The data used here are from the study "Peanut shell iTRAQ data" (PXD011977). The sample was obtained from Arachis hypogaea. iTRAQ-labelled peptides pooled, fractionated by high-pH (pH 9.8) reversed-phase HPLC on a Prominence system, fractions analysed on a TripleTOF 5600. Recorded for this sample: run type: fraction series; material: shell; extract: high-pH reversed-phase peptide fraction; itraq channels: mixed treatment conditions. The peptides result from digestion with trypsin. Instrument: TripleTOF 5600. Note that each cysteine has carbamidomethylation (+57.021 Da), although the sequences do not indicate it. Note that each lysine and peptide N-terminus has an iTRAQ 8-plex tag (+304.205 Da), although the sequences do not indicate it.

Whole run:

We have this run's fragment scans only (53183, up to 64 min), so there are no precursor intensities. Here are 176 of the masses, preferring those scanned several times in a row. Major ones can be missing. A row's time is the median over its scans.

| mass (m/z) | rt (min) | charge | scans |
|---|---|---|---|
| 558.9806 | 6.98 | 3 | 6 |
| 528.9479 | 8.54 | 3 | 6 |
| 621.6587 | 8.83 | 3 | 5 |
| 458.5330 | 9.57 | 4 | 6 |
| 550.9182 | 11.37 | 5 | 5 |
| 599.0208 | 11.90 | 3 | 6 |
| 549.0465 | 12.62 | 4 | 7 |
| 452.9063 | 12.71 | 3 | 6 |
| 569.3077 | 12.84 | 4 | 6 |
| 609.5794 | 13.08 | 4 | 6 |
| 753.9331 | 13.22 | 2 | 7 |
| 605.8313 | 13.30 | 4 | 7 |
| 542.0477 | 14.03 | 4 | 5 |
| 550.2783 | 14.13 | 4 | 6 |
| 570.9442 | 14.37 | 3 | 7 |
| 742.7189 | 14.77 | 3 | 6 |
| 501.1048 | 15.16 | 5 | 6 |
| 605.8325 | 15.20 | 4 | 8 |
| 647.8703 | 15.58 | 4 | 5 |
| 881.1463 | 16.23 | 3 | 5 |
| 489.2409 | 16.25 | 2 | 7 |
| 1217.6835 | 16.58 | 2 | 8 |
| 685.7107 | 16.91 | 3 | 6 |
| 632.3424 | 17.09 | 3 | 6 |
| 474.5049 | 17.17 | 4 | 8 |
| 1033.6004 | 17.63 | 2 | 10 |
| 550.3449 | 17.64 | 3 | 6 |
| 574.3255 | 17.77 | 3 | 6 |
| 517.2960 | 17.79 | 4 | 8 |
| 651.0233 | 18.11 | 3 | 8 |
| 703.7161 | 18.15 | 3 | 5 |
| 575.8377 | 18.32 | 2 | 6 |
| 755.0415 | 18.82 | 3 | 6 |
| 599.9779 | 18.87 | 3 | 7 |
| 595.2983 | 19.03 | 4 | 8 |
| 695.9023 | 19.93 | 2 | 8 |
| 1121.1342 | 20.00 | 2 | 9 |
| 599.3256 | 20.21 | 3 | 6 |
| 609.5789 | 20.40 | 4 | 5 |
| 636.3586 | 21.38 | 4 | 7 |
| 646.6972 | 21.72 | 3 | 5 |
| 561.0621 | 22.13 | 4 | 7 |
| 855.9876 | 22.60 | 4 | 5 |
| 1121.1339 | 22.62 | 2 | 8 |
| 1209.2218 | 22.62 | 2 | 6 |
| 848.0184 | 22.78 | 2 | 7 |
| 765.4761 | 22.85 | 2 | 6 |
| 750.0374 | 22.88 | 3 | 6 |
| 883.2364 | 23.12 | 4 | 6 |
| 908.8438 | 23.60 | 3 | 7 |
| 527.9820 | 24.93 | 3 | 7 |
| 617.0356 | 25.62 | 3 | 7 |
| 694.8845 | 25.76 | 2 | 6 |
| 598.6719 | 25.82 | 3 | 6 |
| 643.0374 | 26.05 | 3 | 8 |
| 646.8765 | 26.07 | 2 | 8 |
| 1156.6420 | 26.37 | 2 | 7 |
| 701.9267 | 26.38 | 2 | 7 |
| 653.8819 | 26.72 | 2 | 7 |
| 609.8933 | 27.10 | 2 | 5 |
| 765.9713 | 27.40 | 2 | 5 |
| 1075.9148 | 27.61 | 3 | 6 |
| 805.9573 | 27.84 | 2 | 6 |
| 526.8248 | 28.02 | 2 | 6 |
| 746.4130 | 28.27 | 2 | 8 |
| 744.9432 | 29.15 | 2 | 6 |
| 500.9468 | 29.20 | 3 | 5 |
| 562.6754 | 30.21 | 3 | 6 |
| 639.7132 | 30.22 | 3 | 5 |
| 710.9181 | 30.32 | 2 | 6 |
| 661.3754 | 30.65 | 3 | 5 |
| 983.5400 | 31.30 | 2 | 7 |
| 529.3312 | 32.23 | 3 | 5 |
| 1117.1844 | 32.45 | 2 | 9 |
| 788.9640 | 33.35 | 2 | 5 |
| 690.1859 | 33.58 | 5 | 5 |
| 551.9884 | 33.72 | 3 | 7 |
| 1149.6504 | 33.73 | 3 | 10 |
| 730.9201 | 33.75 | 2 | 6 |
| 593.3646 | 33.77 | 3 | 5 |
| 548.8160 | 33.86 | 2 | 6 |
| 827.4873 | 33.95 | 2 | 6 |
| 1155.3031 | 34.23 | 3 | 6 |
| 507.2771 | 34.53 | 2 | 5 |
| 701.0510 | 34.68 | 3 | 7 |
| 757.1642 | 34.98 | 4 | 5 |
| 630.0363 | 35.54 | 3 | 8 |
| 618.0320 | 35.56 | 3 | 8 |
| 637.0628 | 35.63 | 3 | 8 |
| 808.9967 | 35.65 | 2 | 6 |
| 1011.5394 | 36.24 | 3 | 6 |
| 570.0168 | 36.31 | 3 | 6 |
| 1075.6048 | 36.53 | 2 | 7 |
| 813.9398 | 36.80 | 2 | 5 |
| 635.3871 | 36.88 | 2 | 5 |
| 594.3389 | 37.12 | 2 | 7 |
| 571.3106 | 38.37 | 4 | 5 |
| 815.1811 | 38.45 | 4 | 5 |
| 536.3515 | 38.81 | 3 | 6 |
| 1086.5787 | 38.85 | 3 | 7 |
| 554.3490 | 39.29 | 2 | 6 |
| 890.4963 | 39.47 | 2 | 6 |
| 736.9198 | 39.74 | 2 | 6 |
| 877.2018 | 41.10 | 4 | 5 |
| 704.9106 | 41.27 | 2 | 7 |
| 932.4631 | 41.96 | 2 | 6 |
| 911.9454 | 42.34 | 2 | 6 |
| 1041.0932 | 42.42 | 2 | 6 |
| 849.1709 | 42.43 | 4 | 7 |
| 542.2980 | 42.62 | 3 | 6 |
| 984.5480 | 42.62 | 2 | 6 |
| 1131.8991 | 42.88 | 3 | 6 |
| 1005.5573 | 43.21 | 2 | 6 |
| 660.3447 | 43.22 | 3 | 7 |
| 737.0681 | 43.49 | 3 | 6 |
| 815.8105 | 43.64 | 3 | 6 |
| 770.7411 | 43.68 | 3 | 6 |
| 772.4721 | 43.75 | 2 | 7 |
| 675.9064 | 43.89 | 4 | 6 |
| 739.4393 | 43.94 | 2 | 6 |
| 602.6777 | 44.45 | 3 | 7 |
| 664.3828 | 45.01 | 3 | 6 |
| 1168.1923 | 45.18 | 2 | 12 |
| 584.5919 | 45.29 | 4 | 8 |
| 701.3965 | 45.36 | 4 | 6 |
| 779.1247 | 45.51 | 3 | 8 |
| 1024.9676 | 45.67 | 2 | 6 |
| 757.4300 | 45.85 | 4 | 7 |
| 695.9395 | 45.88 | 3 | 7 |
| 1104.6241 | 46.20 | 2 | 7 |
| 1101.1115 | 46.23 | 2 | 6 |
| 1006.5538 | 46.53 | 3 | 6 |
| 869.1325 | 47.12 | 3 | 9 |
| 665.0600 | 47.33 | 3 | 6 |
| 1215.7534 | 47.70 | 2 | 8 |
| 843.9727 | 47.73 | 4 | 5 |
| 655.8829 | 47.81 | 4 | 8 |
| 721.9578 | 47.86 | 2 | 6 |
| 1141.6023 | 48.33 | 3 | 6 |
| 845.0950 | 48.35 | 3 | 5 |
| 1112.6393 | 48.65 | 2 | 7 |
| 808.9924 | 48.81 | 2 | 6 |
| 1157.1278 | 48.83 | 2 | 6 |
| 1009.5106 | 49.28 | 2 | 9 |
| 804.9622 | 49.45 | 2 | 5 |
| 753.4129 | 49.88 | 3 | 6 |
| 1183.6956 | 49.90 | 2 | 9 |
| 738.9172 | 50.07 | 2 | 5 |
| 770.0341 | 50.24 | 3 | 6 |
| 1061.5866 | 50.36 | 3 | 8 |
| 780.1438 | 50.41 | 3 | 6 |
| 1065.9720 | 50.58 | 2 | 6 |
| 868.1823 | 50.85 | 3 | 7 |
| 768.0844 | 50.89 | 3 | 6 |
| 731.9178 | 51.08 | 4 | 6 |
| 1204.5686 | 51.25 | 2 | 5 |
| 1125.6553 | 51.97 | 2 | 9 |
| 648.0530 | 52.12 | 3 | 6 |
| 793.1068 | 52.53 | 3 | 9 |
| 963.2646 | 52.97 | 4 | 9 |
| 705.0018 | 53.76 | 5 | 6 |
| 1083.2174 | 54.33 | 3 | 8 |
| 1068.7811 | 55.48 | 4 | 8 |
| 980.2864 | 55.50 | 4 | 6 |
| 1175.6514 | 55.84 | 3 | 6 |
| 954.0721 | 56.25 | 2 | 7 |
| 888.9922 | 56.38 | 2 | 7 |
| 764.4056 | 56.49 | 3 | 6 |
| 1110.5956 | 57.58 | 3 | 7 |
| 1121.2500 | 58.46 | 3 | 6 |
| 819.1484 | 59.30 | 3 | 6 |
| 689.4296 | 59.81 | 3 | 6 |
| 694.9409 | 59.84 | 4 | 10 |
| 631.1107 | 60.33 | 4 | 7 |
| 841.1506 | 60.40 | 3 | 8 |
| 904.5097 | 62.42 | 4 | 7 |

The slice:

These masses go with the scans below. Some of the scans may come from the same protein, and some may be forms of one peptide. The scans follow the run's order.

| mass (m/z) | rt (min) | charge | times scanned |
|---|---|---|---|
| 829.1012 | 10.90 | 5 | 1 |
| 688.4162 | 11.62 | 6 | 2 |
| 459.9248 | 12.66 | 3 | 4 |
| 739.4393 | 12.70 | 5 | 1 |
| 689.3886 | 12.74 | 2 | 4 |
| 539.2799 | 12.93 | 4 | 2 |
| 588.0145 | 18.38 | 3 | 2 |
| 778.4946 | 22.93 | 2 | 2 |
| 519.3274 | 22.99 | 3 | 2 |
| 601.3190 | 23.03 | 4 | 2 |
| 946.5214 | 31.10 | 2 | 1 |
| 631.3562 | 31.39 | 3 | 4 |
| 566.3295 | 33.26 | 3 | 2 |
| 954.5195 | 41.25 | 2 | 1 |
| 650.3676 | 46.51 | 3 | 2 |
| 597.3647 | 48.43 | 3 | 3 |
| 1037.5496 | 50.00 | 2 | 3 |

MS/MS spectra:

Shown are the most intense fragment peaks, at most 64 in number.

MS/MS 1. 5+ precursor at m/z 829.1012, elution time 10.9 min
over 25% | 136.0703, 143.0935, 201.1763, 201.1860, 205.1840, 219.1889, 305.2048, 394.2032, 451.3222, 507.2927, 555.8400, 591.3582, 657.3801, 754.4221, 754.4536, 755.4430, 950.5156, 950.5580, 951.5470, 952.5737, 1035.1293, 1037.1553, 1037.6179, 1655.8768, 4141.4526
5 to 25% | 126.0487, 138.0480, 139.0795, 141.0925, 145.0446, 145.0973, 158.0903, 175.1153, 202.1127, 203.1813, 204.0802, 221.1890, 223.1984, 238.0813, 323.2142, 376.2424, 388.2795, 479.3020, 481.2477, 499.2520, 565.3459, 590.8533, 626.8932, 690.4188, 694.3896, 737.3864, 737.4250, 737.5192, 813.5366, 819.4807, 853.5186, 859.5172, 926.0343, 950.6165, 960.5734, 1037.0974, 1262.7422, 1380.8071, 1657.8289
Suggested sequence: KGSASAAAQQQKPPAQLPSKPVPPSQAVR
Est. probability: 90%
Not ruled out: none in contention
Protein: Hyaluronan/mRNA-binding protein domain-containing protein (Ahy_B09g095376, A0A444XDN9)
Peak assignments: y1-NH3 = 158.0903, b6²⁺ = 555.8400, b7²⁺ = 591.3582, y6 = 657.3801, b12³⁺ = 690.4188, y7-NH3 = 737.3864, b1 = 737.5192, y7 = 754.4221, y9 = 950.5580, b12²⁺ = 1035.1293, y17²⁺ = 1037.0974, b9 = 1380.8071, parent = 4141.4526

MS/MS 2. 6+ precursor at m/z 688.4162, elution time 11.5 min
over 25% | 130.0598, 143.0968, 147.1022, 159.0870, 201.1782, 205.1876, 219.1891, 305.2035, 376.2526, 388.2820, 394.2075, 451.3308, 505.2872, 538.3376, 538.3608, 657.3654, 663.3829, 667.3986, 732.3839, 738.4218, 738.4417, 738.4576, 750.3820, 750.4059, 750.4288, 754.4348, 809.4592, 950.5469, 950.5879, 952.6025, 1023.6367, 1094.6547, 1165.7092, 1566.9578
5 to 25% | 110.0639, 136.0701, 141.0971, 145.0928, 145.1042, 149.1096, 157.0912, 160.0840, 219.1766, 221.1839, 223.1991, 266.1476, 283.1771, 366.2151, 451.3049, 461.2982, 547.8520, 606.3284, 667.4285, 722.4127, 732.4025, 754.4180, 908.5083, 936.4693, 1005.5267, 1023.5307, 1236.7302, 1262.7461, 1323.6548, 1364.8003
Suggested sequence: KGSAAAAAQQQKPPAQLPSKPVPPSQAVR
Est. probability: 90%
Not ruled out: none in contention
Protein: a variant or close relative of Hyaluronan/mRNA-binding protein domain-containing protein (Ahy_B09g095376, A0A444XDN9)
Peak assignments: b6²⁺ = 547.8520, y6 = 657.3654, b10-NH3²⁺ = 738.4218, y7 = 754.4180, y9 = 950.5469, b4 = 952.6025, b5 = 1023.6367, b7 = 1165.7092, b8 = 1236.7302, b9 = 1364.8003

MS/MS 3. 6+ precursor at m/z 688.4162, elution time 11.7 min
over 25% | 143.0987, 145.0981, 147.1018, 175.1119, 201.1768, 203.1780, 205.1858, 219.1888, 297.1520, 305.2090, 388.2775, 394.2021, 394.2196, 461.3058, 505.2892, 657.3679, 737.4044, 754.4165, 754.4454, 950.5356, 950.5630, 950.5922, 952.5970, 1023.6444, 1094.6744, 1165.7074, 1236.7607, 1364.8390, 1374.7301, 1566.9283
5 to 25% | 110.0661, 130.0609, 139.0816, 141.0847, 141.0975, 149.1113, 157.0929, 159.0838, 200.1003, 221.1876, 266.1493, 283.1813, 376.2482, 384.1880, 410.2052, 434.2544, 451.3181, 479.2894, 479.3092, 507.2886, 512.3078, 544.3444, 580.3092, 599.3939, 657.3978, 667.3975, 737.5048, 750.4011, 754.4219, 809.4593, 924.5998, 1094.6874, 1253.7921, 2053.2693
Same precursor as scan 2 and at about the same time. Recurring here: that scan's b4, b5, b7, y6, y7 and y9.
Suggested sequence: KGSAAAAAQQQKPPAQLPSKPVPPSQAVR
Est. probability: 90%
Not ruled out: none in contention
Protein: a variant or close relative of Hyaluronan/mRNA-binding protein domain-containing protein (Ahy_B09g095376, A0A444XDN9)
Peak assignments: int. PPA = 266.1493, int. PSQA = 384.1880, int. PPSQ = 410.2052, int. PPAQL = 507.2886, int. PPSQAV = 580.3092, y6 = 657.3679, y7-NH3 = 737.4044, b1 = 737.5048, y7 = 754.4219, y9 = 950.5356, b4 = 952.5970, b5 = 1023.6444, b6 = 1094.6744, b7 = 1165.7074, b8 = 1236.7607, y10-H2O = 1364.8390, y12 = 1566.9283

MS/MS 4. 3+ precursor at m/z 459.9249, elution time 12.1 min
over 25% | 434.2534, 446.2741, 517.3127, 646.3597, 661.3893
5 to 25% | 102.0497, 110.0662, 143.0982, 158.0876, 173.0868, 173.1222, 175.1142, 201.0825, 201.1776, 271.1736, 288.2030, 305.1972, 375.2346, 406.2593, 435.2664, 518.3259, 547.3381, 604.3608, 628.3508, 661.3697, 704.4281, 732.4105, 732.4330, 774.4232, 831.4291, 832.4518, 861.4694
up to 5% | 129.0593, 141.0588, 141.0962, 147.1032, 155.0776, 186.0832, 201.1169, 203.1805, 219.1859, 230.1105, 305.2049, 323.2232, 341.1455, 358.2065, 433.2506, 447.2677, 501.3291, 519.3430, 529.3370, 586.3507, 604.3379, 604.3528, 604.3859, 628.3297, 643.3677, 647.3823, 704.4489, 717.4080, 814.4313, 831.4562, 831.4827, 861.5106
Suggested sequence: EIGGAEAASLR
Est. probability: 99%
Not ruled out: none in contention
Protein: Band 7 domain-containing protein (Ahy_A02g009817, A0A445EIG7)
Peak assignments: y2-NH3 = 271.1736, y2 = 288.2030, y3-NH3 = 358.2065, y3 = 375.2346, a1 = 406.2593, b1 = 434.2534, y4 = 446.2741, y5 = 517.3127, a2 = 519.3430, b2-H2O = 529.3370, b2 = 547.3381, b3-H2O = 586.3507, b3 = 604.3608, y6-H2O = 628.3508, b4-H2O = 643.3677, y6 = 646.3597, b4 = 661.3893, a5 = 704.4281, b5 = 732.4105, y8 = 774.4232, y9 = 831.4291, b6 = 861.4694

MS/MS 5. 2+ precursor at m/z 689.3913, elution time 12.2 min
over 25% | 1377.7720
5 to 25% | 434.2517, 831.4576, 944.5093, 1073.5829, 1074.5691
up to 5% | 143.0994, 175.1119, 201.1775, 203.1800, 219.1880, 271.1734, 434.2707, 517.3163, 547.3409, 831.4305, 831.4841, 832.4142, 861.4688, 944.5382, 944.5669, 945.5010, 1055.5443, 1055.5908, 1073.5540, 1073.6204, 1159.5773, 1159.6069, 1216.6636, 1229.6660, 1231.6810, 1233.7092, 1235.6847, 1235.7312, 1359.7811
Same neutral mass as scan 4, in a different charge state and at about the same time. The peaks in common include that scan's b1, b2, b6, y5 and y9.
Suggested sequence: EIGGAEAASLR
Est. probability: 90%
Not ruled out: none in contention
Protein: Band 7 domain-containing protein (Ahy_A02g009817, A0A445EIG7)
Peak assignments: y2-NH3 = 271.1734, b1 = 434.2517, y5 = 517.3163, b2 = 547.3409, y9 = 831.4305, b6 = 861.4688, y10 = 944.5093, parent = 1377.7720

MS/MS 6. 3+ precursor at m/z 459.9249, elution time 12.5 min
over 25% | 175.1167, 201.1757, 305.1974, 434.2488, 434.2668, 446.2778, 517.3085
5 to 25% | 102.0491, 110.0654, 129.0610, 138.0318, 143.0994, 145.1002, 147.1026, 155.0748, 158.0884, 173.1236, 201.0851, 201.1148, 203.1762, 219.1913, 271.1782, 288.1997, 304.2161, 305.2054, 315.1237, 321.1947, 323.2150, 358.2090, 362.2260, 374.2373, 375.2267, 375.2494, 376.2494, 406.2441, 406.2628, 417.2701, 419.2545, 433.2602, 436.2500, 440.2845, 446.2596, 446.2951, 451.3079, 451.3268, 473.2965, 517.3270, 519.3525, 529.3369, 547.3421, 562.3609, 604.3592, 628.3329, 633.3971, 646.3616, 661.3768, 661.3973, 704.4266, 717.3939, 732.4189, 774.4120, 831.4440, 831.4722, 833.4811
The same precursor as scan 4 and at about the same time. The peaks in common include that scan's b4, b5, y2, y4, y5, y6, y8 and y9.
Suggested sequence: EIGGAEAASLR
Est. probability: 99%
Not ruled out: none in contention
Protein: Band 7 domain-containing protein (Ahy_A02g009817, A0A445EIG7)
Peak assignments: y1 = 175.1167, int. AE = 201.0851, y2-NH3 = 271.1782, y2 = 288.1997, y3-NH3 = 358.2090, a1 = 406.2628, b1 = 434.2488, y4 = 446.2778, y5 = 517.3085, a2 = 519.3525, b2-H2O = 529.3369, b2 = 547.3421, b3 = 604.3592, y6-H2O = 628.3329, y6 = 646.3616, b4 = 661.3768, a5 = 704.4266, y7 = 717.3939, b5 = 732.4189, y8 = 774.4120, y9 = 831.4440

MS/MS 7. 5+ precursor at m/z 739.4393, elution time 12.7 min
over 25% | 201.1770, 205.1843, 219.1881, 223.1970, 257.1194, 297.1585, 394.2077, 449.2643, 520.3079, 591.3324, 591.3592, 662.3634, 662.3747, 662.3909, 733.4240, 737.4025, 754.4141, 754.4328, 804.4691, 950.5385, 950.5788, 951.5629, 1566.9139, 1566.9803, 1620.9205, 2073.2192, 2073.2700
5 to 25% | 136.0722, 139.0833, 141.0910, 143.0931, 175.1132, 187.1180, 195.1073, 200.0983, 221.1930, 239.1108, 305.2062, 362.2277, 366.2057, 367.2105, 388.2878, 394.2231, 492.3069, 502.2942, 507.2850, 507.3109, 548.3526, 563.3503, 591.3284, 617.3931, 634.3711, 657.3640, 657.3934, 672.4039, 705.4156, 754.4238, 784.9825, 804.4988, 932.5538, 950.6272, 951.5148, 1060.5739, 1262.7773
Compared with scan 2, the neutral mass is about 432.29 Da lighter. The peaks in common include that scan's y6, y7 and y9. Moved by the same mass: that scan's b4 to 520.3079 (b3 here), b5 to 591.3324 (b4 here), b7 to 733.4240 (b6 here).
Suggested sequence: GSAAAAAQQQKPPAQLPSKPVPPSQAVR
Est. probability: 90%
Not ruled out: none in contention
Protein: a variant or close relative of Hyaluronan/mRNA-binding protein domain-containing protein (Ahy_B09g095376, A0A444XDN9)
Peak assignments: b1 = 362.2277, int. PPAQ = 394.2077, b2 = 449.2643, a3 = 492.3069, b3-H2O = 502.2942, b3 = 520.3079, b4 = 591.3324, int. PSK = 617.3931, y6 = 657.3640, b5 = 662.3747, a6 = 705.4156, b6 = 733.4240, y7-NH3 = 737.4025, y7 = 754.4238, y9 = 950.5385, b9 = 1060.5739, y12 = 1566.9139, b11 = 1620.9205, y17 = 2073.2192

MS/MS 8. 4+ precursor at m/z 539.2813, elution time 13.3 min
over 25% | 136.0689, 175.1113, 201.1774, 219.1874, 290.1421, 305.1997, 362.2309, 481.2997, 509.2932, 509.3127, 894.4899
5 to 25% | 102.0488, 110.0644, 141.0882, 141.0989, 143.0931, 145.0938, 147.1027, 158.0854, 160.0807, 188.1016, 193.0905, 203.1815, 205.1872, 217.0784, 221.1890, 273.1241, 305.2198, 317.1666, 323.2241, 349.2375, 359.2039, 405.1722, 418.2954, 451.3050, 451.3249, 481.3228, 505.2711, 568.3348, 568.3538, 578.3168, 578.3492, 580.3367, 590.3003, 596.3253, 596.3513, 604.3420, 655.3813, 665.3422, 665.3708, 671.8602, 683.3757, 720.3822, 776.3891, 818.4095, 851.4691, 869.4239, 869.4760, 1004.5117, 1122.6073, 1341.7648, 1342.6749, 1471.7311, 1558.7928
Suggested sequence: GFSSEGYIDGKN[Deamidated]DR
Est. probability: 99%
Not ruled out: none in contention
Protein: 3-oxoacyl-[acyl-carrier-protein] synthase I, chloroplastic (Ahy_A03g010415, A0A445DMI3)
Peak assignments: y2-NH3 = 273.1241, y2 = 290.1421, b1 = 362.2309, y3 = 405.1722, a2 = 481.2997, y6²⁺ = 505.2711, b2 = 509.2932, a3 = 568.3348, b3-H2O = 578.3168, b3 = 596.3253, y9²⁺ = 671.8602, b4 = 683.3757, int. DGKN[Deamidated] = 720.3822, b6 = 869.4239, y5 = 894.4899, y7 = 1122.6073, y9 = 1342.6749, y10 = 1471.7311, y11 = 1558.7928

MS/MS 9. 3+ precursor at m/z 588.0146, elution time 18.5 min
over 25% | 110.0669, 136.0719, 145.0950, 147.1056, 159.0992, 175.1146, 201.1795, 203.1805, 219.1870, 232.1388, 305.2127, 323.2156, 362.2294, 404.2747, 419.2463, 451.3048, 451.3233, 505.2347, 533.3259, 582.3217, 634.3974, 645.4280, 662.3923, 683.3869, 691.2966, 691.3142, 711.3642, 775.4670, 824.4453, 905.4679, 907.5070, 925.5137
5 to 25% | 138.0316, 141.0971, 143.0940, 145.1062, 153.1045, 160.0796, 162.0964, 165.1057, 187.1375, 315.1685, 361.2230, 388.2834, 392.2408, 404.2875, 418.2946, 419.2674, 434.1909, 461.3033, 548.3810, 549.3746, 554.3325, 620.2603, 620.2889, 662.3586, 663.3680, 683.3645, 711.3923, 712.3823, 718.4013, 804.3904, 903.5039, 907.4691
Suggested sequence: VEEIQVDPPK
Est. probability: 99%
Not ruled out: none in contention
Protein: Enoyl reductase (ER) domain-containing protein (Ahy_B03g067562, A0A445A7D5)
Peak assignments: whole tag = 305.2127, y3²⁺ = 323.2156, b1 = 404.2747, y1 = 451.3233, b2 = 533.3259, y2 = 548.3810, y3 = 645.4280, b3 = 662.3586, b5 = 903.5039

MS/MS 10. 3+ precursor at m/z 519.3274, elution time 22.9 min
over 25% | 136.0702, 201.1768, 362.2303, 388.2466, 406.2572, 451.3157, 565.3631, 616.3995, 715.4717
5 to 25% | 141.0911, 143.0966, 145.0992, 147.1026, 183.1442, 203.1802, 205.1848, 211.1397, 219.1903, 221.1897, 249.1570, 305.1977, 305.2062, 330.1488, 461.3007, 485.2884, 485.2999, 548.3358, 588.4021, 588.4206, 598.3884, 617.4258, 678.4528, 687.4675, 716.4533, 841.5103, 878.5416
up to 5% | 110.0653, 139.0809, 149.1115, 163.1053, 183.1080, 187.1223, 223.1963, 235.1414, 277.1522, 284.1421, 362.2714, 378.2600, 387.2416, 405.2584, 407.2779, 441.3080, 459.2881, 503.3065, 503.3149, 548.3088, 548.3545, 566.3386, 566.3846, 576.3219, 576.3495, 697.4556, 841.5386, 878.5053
Suggested sequence: TPLVYLNK
Est. probability: 99%
Not ruled out: none in contention
Protein: Cysteine synthase (Ahy_B04g072149, A0A444ZMJ6)
Peak assignments: a1 = 378.2600, b1 = 406.2572, y1 = 451.3157, b2-H2O = 485.2999, b2 = 503.3149, y2-NH3 = 548.3358, y2 = 565.3631, a3 = 588.4021, b3-H2O = 598.3884, b3 = 616.3995, y3 = 678.4528, b4-H2O = 697.4556, b4 = 715.4717, y4 = 841.5103, b5 = 878.5416

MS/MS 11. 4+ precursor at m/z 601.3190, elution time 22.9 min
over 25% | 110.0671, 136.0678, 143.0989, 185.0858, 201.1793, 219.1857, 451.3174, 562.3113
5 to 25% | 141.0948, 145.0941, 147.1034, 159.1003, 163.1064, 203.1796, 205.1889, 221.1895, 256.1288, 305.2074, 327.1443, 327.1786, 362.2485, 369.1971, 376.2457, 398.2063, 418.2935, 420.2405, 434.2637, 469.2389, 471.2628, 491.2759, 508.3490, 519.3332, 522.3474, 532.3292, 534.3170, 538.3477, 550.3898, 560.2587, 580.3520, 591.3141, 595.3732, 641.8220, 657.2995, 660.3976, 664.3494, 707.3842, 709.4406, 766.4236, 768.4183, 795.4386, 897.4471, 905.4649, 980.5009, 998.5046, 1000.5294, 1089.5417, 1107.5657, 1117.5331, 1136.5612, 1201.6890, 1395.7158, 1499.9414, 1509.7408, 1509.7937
Suggested sequence: GEAFGMTHFINPSNSGK
Est. probability: 99%
Not ruled out: none in contention
Protein: a variant or close relative of Enoyl reductase (ER) domain-containing protein (Ahy_B03g067562, A0A445A7D5)
Peak assignments: y1 = 451.3174, b2 = 491.2759, y2 = 508.3490, a3 = 534.3170, b3 = 562.3113, y3 = 595.3732, b9²⁺ = 641.8220, b6 = 897.4471, b7 = 998.5046, b8-H2O = 1117.5331, b10 = 1395.7158, b11 = 1509.7408

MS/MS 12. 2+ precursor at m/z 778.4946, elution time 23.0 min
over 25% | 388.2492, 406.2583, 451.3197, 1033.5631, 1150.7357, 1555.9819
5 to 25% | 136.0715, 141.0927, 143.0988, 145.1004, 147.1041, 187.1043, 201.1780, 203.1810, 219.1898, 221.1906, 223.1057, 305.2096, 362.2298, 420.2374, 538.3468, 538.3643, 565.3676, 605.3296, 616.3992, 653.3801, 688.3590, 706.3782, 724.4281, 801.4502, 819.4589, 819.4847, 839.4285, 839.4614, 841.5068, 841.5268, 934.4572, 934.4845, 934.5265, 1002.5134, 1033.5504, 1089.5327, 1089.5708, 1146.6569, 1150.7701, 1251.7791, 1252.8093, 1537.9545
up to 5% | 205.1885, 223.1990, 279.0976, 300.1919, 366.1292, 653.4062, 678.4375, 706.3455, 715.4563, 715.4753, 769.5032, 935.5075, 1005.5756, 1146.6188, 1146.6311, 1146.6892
The same neutral mass as scan 10, in a different charge state and at about the same time. The peaks in common include scan 10's b1, b3, b4, y1, y2, y3 and y4.
Suggested sequence: TPLVYLNK
Est. probability: 99%
Not ruled out: none in contention
Protein: Cysteine synthase (Ahy_B04g072149, A0A444ZMJ6)
Peak assignments: b1 = 406.2583, y1 = 451.3197, y2 = 565.3676, b3 = 616.3992, y3 = 678.4375, b4 = 715.4563, y4 = 841.5068, y7 = 1150.7357

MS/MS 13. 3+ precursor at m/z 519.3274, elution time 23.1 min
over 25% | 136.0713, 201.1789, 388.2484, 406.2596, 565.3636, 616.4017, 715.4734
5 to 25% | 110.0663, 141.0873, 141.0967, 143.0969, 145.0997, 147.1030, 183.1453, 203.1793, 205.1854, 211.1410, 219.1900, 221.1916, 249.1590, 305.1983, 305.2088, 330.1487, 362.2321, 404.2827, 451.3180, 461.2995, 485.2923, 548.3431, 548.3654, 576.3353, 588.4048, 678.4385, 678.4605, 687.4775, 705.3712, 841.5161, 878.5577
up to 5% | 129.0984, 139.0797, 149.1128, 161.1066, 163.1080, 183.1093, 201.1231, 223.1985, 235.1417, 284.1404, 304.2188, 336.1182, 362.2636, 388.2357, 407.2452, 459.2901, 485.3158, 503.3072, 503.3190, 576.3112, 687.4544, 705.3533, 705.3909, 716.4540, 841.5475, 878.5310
The same precursor as scan 10 and at about the same time. Recurring here: that scan's b2, b3, b4, b5, y1, y2, y3 and y4.
Suggested sequence: TPLVYLNK
Est. probability: 99%
Not ruled out: none in contention
Protein: Cysteine synthase (Ahy_B04g072149, A0A444ZMJ6)
Peak assignments: b1 = 406.2596, y1 = 451.3180, b2 = 503.3072, y2-NH3 = 548.3431, y2 = 565.3636, a3 = 588.4048, b3 = 616.4017, y3 = 678.4385, b4 = 715.4734, y4 = 841.5161, b5 = 878.5310

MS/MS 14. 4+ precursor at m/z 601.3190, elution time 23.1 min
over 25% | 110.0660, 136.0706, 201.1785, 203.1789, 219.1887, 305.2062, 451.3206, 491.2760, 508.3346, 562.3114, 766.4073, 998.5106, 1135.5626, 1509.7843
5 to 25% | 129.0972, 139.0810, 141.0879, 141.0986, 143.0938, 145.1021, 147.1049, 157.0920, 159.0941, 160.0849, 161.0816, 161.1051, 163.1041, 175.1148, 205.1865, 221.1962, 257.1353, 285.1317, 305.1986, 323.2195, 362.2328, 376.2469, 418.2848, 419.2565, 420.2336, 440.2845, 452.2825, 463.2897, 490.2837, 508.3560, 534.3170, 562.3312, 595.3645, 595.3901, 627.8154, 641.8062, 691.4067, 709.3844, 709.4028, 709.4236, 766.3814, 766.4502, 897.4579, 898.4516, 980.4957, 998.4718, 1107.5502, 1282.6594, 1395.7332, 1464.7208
Same precursor as scan 11 and at about the same time. The peaks in common include that scan's b2, b3, b6, b7, b9²⁺, y1 and y3.
Suggested sequence: GEAFGMTHFINPSNSGK
Est. probability: 99%
Not ruled out: none in contention
Protein: a variant or close relative of Enoyl reductase (ER) domain-containing protein (Ahy_B03g067562, A0A445A7D5)
Peak assignments: b1 = 362.2328, y1 = 451.3206, a2 = 463.2897, b2 = 491.2760, y2 = 508.3346, a3 = 534.3170, b3 = 562.3114, y3 = 595.3645, b9²⁺ = 641.8062, y4-H2O = 691.4067, b4 = 709.3844, y4 = 709.4236, b5 = 766.4073, b6 = 897.4579, b7-H2O = 980.4957, b7 = 998.5106, b8 = 1135.5626

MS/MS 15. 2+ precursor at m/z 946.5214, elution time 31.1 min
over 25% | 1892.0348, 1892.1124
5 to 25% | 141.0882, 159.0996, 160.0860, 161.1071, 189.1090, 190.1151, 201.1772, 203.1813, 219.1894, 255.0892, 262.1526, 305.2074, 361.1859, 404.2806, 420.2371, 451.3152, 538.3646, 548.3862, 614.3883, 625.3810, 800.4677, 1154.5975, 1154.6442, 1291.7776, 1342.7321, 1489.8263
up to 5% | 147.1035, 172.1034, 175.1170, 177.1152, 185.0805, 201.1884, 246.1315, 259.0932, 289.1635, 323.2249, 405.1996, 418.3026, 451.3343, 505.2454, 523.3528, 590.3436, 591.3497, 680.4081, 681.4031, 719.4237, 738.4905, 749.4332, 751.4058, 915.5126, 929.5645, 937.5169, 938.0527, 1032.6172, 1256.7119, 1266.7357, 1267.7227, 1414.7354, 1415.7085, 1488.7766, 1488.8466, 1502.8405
Suggested sequence: VFESMQQLSSK
Est. probability: 90%
Not ruled out: none in contention
Protein: Hyaluronan/mRNA-binding protein domain-containing protein (Ahy_B09g099458, A0A444XTS4)
Peak assignments: b1 = 404.2806, y1 = 451.3152, a2 = 523.3528, y3 = 625.3810, parent-H2O²⁺ = 937.5169, b7 = 1154.5975, y10 = 1488.7766, parent = 1892.0348

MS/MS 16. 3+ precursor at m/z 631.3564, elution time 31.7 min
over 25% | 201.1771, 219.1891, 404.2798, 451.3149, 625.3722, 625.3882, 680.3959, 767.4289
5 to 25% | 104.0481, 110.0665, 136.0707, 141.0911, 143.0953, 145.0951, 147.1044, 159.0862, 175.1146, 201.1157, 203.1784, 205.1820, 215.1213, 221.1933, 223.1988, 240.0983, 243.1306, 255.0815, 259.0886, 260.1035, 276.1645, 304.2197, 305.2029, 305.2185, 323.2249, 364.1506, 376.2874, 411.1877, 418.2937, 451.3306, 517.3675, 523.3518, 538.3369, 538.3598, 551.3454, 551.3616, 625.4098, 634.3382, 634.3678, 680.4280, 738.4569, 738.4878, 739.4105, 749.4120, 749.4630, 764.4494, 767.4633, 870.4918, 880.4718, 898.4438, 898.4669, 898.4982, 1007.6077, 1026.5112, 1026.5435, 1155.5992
Same neutral mass as scan 15, in a different charge state. Recurring here: that scan's b1, y1 and y3.
Suggested sequence: VFESMQQLSSK
Est. probability: 99%
Not ruled out: none in contention
Protein: Hyaluronan/mRNA-binding protein domain-containing protein (Ahy_B09g099458, A0A444XTS4)
Peak assignments: int. FES = 364.1506, a1 = 376.2874, b1 = 404.2798, y1 = 451.3149, a2 = 523.3518, y2 = 538.3598, b2 = 551.3454, y3 = 625.3882, b3 = 680.3959, y4 = 738.4569, b4-H2O = 749.4120, b4 = 767.4289, b5 = 898.4669, b6 = 1026.5112

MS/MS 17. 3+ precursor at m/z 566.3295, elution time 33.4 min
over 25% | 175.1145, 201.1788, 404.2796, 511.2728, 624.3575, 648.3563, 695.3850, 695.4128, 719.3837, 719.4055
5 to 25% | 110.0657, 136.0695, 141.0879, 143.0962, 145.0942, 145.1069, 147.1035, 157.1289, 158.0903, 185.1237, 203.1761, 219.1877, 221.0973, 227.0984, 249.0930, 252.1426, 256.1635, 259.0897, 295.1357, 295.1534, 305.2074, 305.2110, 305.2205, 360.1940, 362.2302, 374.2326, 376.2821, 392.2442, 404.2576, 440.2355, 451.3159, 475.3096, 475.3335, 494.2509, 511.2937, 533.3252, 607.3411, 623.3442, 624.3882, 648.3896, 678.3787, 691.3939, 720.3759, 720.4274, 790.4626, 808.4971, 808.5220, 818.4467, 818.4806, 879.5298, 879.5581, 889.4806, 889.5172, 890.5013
Suggested sequence: VEDAVALALAQHR
Est. probability: 99%
Not ruled out: none in contention
Protein: Coiled-coil domain-containing protein (Ahy_A08g041182, A0A445C1W5)
Peak assignments: y1-NH3 = 158.0903, int. ALA = 256.1635, y2-NH3 = 295.1534, whole tag = 305.2110, a1 = 376.2821, b1 = 404.2796, y3 = 440.2355, y4-NH3 = 494.2509, y4 = 511.2728, b2 = 533.3252, y5-NH3 = 607.3411, y5 = 624.3575, b3 = 648.3563, y6-NH3 = 678.3787, a4 = 691.3939, y6 = 695.3850, b4 = 719.3837, a5 = 790.4626, b5 = 818.4467, y8 = 879.5298, b6 = 889.4806

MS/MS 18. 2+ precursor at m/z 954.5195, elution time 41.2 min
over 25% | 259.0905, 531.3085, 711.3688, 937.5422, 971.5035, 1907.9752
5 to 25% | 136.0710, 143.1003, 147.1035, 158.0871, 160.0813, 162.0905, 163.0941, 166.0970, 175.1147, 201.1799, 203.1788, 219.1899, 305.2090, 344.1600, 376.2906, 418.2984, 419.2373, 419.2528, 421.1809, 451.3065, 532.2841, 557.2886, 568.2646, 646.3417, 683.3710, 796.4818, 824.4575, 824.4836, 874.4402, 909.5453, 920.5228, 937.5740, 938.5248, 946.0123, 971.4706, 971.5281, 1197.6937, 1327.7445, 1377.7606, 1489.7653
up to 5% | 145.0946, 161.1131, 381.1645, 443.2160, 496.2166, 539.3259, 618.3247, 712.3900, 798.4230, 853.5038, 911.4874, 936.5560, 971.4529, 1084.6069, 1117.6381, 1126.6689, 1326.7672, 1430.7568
Suggested sequence: NYEIIPPMN[Deamidated]WGIR
Est. probability: 98%
Not ruled out: none in contention
Protein: Band 7 domain-containing protein (Ahy_A02g009817, A0A445EIG7)
Peak assignments: b1 = 419.2528, y4 = 531.3085, y5 = 646.3417, a3 = 683.3710, b3 = 711.3688, b4 = 824.4575, y7 = 874.4402, a5 = 909.5453, b5-NH3 = 920.5228, b5 = 937.5422, parent-NH3²⁺ = 946.0123, y8 = 971.4706, y12 = 1489.7653

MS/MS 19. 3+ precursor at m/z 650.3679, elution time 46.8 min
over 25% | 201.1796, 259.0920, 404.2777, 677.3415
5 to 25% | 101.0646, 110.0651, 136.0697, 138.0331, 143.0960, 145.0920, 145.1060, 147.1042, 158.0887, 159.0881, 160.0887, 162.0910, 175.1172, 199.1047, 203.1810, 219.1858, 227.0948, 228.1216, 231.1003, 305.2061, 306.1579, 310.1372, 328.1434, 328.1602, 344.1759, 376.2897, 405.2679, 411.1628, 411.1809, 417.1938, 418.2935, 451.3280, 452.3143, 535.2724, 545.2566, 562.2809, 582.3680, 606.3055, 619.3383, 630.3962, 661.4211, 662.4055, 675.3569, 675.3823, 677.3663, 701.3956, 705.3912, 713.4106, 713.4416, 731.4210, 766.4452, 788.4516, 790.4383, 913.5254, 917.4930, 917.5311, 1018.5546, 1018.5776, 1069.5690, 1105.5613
Suggested sequence: VPETLSTEILQQMR
Est. probability: 99%
Not ruled out: none in contention
Protein: NAD(P)H dehydrogenase (quinone) (Ahy_Scaffold1g106808, A0A444WS95)
Peak assignments: y1 = 175.1172, y2 = 306.1579, a1 = 376.2897, b1 = 404.2777, y3-NH3 = 417.1938, y4-NH3 = 545.2566, y4 = 562.2809, y5 = 675.3569, b4-H2O = 713.4106, b4 = 731.4210, y6 = 788.4516, b6-H2O = 913.5254, y7 = 917.4930, y8 = 1018.5546, y9 = 1105.5613

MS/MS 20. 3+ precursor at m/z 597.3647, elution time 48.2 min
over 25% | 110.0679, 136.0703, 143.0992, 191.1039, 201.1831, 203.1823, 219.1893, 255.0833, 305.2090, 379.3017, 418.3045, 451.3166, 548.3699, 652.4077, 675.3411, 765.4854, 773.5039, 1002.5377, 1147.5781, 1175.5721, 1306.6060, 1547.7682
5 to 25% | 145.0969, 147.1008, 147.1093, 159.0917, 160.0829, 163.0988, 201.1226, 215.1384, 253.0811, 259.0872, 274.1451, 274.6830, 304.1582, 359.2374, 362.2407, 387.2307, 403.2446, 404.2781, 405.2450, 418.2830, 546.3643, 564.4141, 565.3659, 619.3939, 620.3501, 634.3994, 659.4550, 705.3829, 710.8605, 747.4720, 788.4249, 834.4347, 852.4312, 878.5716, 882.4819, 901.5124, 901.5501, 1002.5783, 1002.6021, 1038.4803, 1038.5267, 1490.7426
Suggested sequence: LFSLLYSNPK
Est. probability: 90%
Not ruled out: none in contention
Protein: Nicalin (Ahy_B03g068667, A0A445AAF9)
Peak assignments: b1 = 418.3045, y1 = 451.3166, y2 = 548.3699, b2 = 565.3659, b3-H2O = 634.3994, b3 = 652.4077, b4-H2O = 747.4720, b4 = 765.4854, b5 = 878.5716

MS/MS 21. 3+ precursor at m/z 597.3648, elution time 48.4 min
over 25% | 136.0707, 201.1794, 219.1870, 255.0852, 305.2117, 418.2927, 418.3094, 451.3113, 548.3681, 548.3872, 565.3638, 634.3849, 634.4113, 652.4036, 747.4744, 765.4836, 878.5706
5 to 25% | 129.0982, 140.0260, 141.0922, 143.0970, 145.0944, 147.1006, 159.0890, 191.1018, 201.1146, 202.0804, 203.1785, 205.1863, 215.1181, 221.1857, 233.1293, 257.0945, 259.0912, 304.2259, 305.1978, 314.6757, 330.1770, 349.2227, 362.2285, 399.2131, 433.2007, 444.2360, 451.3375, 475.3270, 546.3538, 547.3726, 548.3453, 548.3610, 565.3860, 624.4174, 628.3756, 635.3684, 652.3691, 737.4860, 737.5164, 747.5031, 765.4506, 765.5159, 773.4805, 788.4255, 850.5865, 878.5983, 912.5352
Same precursor as scan 20 and at about the same time. The peaks in common include that scan's b2, b3, b4, b5, y1 and y2.
Suggested sequence: LFSLLYSNPK
Est. probability: 90%
Not ruled out: none in contention
Protein: Nicalin (Ahy_B03g068667, A0A445AAF9)
Peak assignments: whole tag = 305.2117, b1 = 418.2927, y1 = 451.3113, y2 = 548.3681, b2 = 565.3638, b3-H2O = 634.3849, b3 = 652.4036, a4 = 737.4860, b4-H2O = 747.4744, b4 = 765.4836, b5 = 878.5706

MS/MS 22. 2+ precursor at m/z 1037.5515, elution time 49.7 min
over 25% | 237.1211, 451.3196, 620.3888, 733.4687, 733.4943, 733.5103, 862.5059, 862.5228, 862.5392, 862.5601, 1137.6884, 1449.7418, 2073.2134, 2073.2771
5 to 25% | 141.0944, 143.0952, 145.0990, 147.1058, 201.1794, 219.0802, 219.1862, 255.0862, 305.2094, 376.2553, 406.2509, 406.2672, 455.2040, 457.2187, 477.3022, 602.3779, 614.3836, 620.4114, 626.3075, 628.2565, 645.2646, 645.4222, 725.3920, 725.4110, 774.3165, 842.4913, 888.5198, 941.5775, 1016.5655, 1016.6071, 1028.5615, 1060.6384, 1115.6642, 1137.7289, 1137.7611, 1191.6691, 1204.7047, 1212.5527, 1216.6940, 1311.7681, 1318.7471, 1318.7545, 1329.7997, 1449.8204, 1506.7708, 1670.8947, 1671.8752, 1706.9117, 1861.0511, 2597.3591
Suggested sequence: TTLIEPTSGNMGISMAF
Est. probability: 99%
Not ruled out: none in contention
Protein: Cysteine synthase (Ahy_B04g072149, A0A444ZMJ6)
Peak assignments: y2 = 237.1211, b1 = 406.2672, y4 = 455.2040, b3-H2O = 602.3779, b3 = 620.3888, b4 = 733.4687, b5 = 862.5228, b6-H2O = 941.5775, b7 = 1060.6384, y12 = 1212.5527, b11 = 1449.7418, b12 = 1506.7708, b14 = 1706.9117

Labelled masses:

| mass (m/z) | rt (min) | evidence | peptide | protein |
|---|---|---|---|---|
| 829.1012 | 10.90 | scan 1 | KGSASAAAQQQKPPAQLPSKPVPPSQAVR | Hyaluronan/mRNA-binding protein domain-containing protein (A0A444XDN9) |
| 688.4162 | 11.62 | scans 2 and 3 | KGSAAAAAQQQKPPAQLPSKPVPPSQAVR | a variant or close relative of Hyaluronan/mRNA-binding protein domain-containing protein (A0A444XDN9) |
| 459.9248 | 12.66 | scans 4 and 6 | EIGGAEAASLR | Band 7 domain-containing protein (A0A445EIG7) |
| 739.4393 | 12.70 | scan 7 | GSAAAAAQQQKPPAQLPSKPVPPSQAVR | a variant or close relative of Hyaluronan/mRNA-binding protein domain-containing protein (A0A444XDN9) |
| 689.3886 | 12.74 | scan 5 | EIGGAEAASLR | Band 7 domain-containing protein (A0A445EIG7) |
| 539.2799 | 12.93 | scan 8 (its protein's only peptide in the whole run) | GFSSEGYIDGKN[Deamidated]DR | 3-oxoacyl-[acyl-carrier-protein] synthase I, chloroplastic (A0A445DMI3) (rests on one peptide) |
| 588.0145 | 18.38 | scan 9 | VEEIQVDPPK | Enoyl reductase (ER) domain-containing protein (A0A445A7D5) |
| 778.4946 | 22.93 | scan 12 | TPLVYLNK | Cysteine synthase (A0A444ZMJ6) |
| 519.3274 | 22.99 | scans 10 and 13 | TPLVYLNK | Cysteine synthase (A0A444ZMJ6) |
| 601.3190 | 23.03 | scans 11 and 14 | GEAFGMTHFINPSNSGK | a variant or close relative of Enoyl reductase (ER) domain-containing protein (A0A445A7D5) |
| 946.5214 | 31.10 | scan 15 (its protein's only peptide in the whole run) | VFESMQQLSSK | Hyaluronan/mRNA-binding protein domain-containing protein (A0A444XTS4) (rests on one peptide) |
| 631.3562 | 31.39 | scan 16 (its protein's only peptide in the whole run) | VFESMQQLSSK | Hyaluronan/mRNA-binding protein domain-containing protein (A0A444XTS4) (rests on one peptide) |
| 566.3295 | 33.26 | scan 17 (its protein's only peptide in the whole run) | VEDAVALALAQHR | Coiled-coil domain-containing protein (A0A445C1W5) (rests on one peptide) |
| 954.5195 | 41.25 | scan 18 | NYEIIPPMN[Deamidated]WGIR | Band 7 domain-containing protein (A0A445EIG7) |
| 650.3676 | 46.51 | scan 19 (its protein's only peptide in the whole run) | VPETLSTEILQQMR | NAD(P)H dehydrogenase (quinone) (A0A444WS95) (rests on one peptide) |
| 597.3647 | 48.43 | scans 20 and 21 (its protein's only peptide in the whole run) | LFSLLYSNPK | Nicalin (A0A445AAF9) (rests on one peptide) |
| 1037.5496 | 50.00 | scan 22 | TTLIEPTSGNMGISMAF | Cysteine synthase (A0A444ZMJ6) |

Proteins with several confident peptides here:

- Scans 1, 2, 3 and 7: 3 peptides of Hyaluronan/mRNA-binding protein domain-containing protein (Ahy_B09g095376, A0A444XDN9) or of its close relatives.
- Scans 4, 5, 6 and 18: 2 peptides of Band 7 domain-containing protein (Ahy_A02g009817, A0A445EIG7). These scans cover residues 57-69 and 303-313 of its 412 residues.
- Scans 9, 11 and 14: 2 peptides of Enoyl reductase (ER) domain-containing protein (Ahy_B03g067562, A0A445A7D5) or of its close relatives.
- Scans 10, 12, 13 and 22: 2 peptides of Cysteine synthase (Ahy_B04g072149, A0A444ZMJ6). These scans cover residues 71-78 and 123-139 of its 383 residues.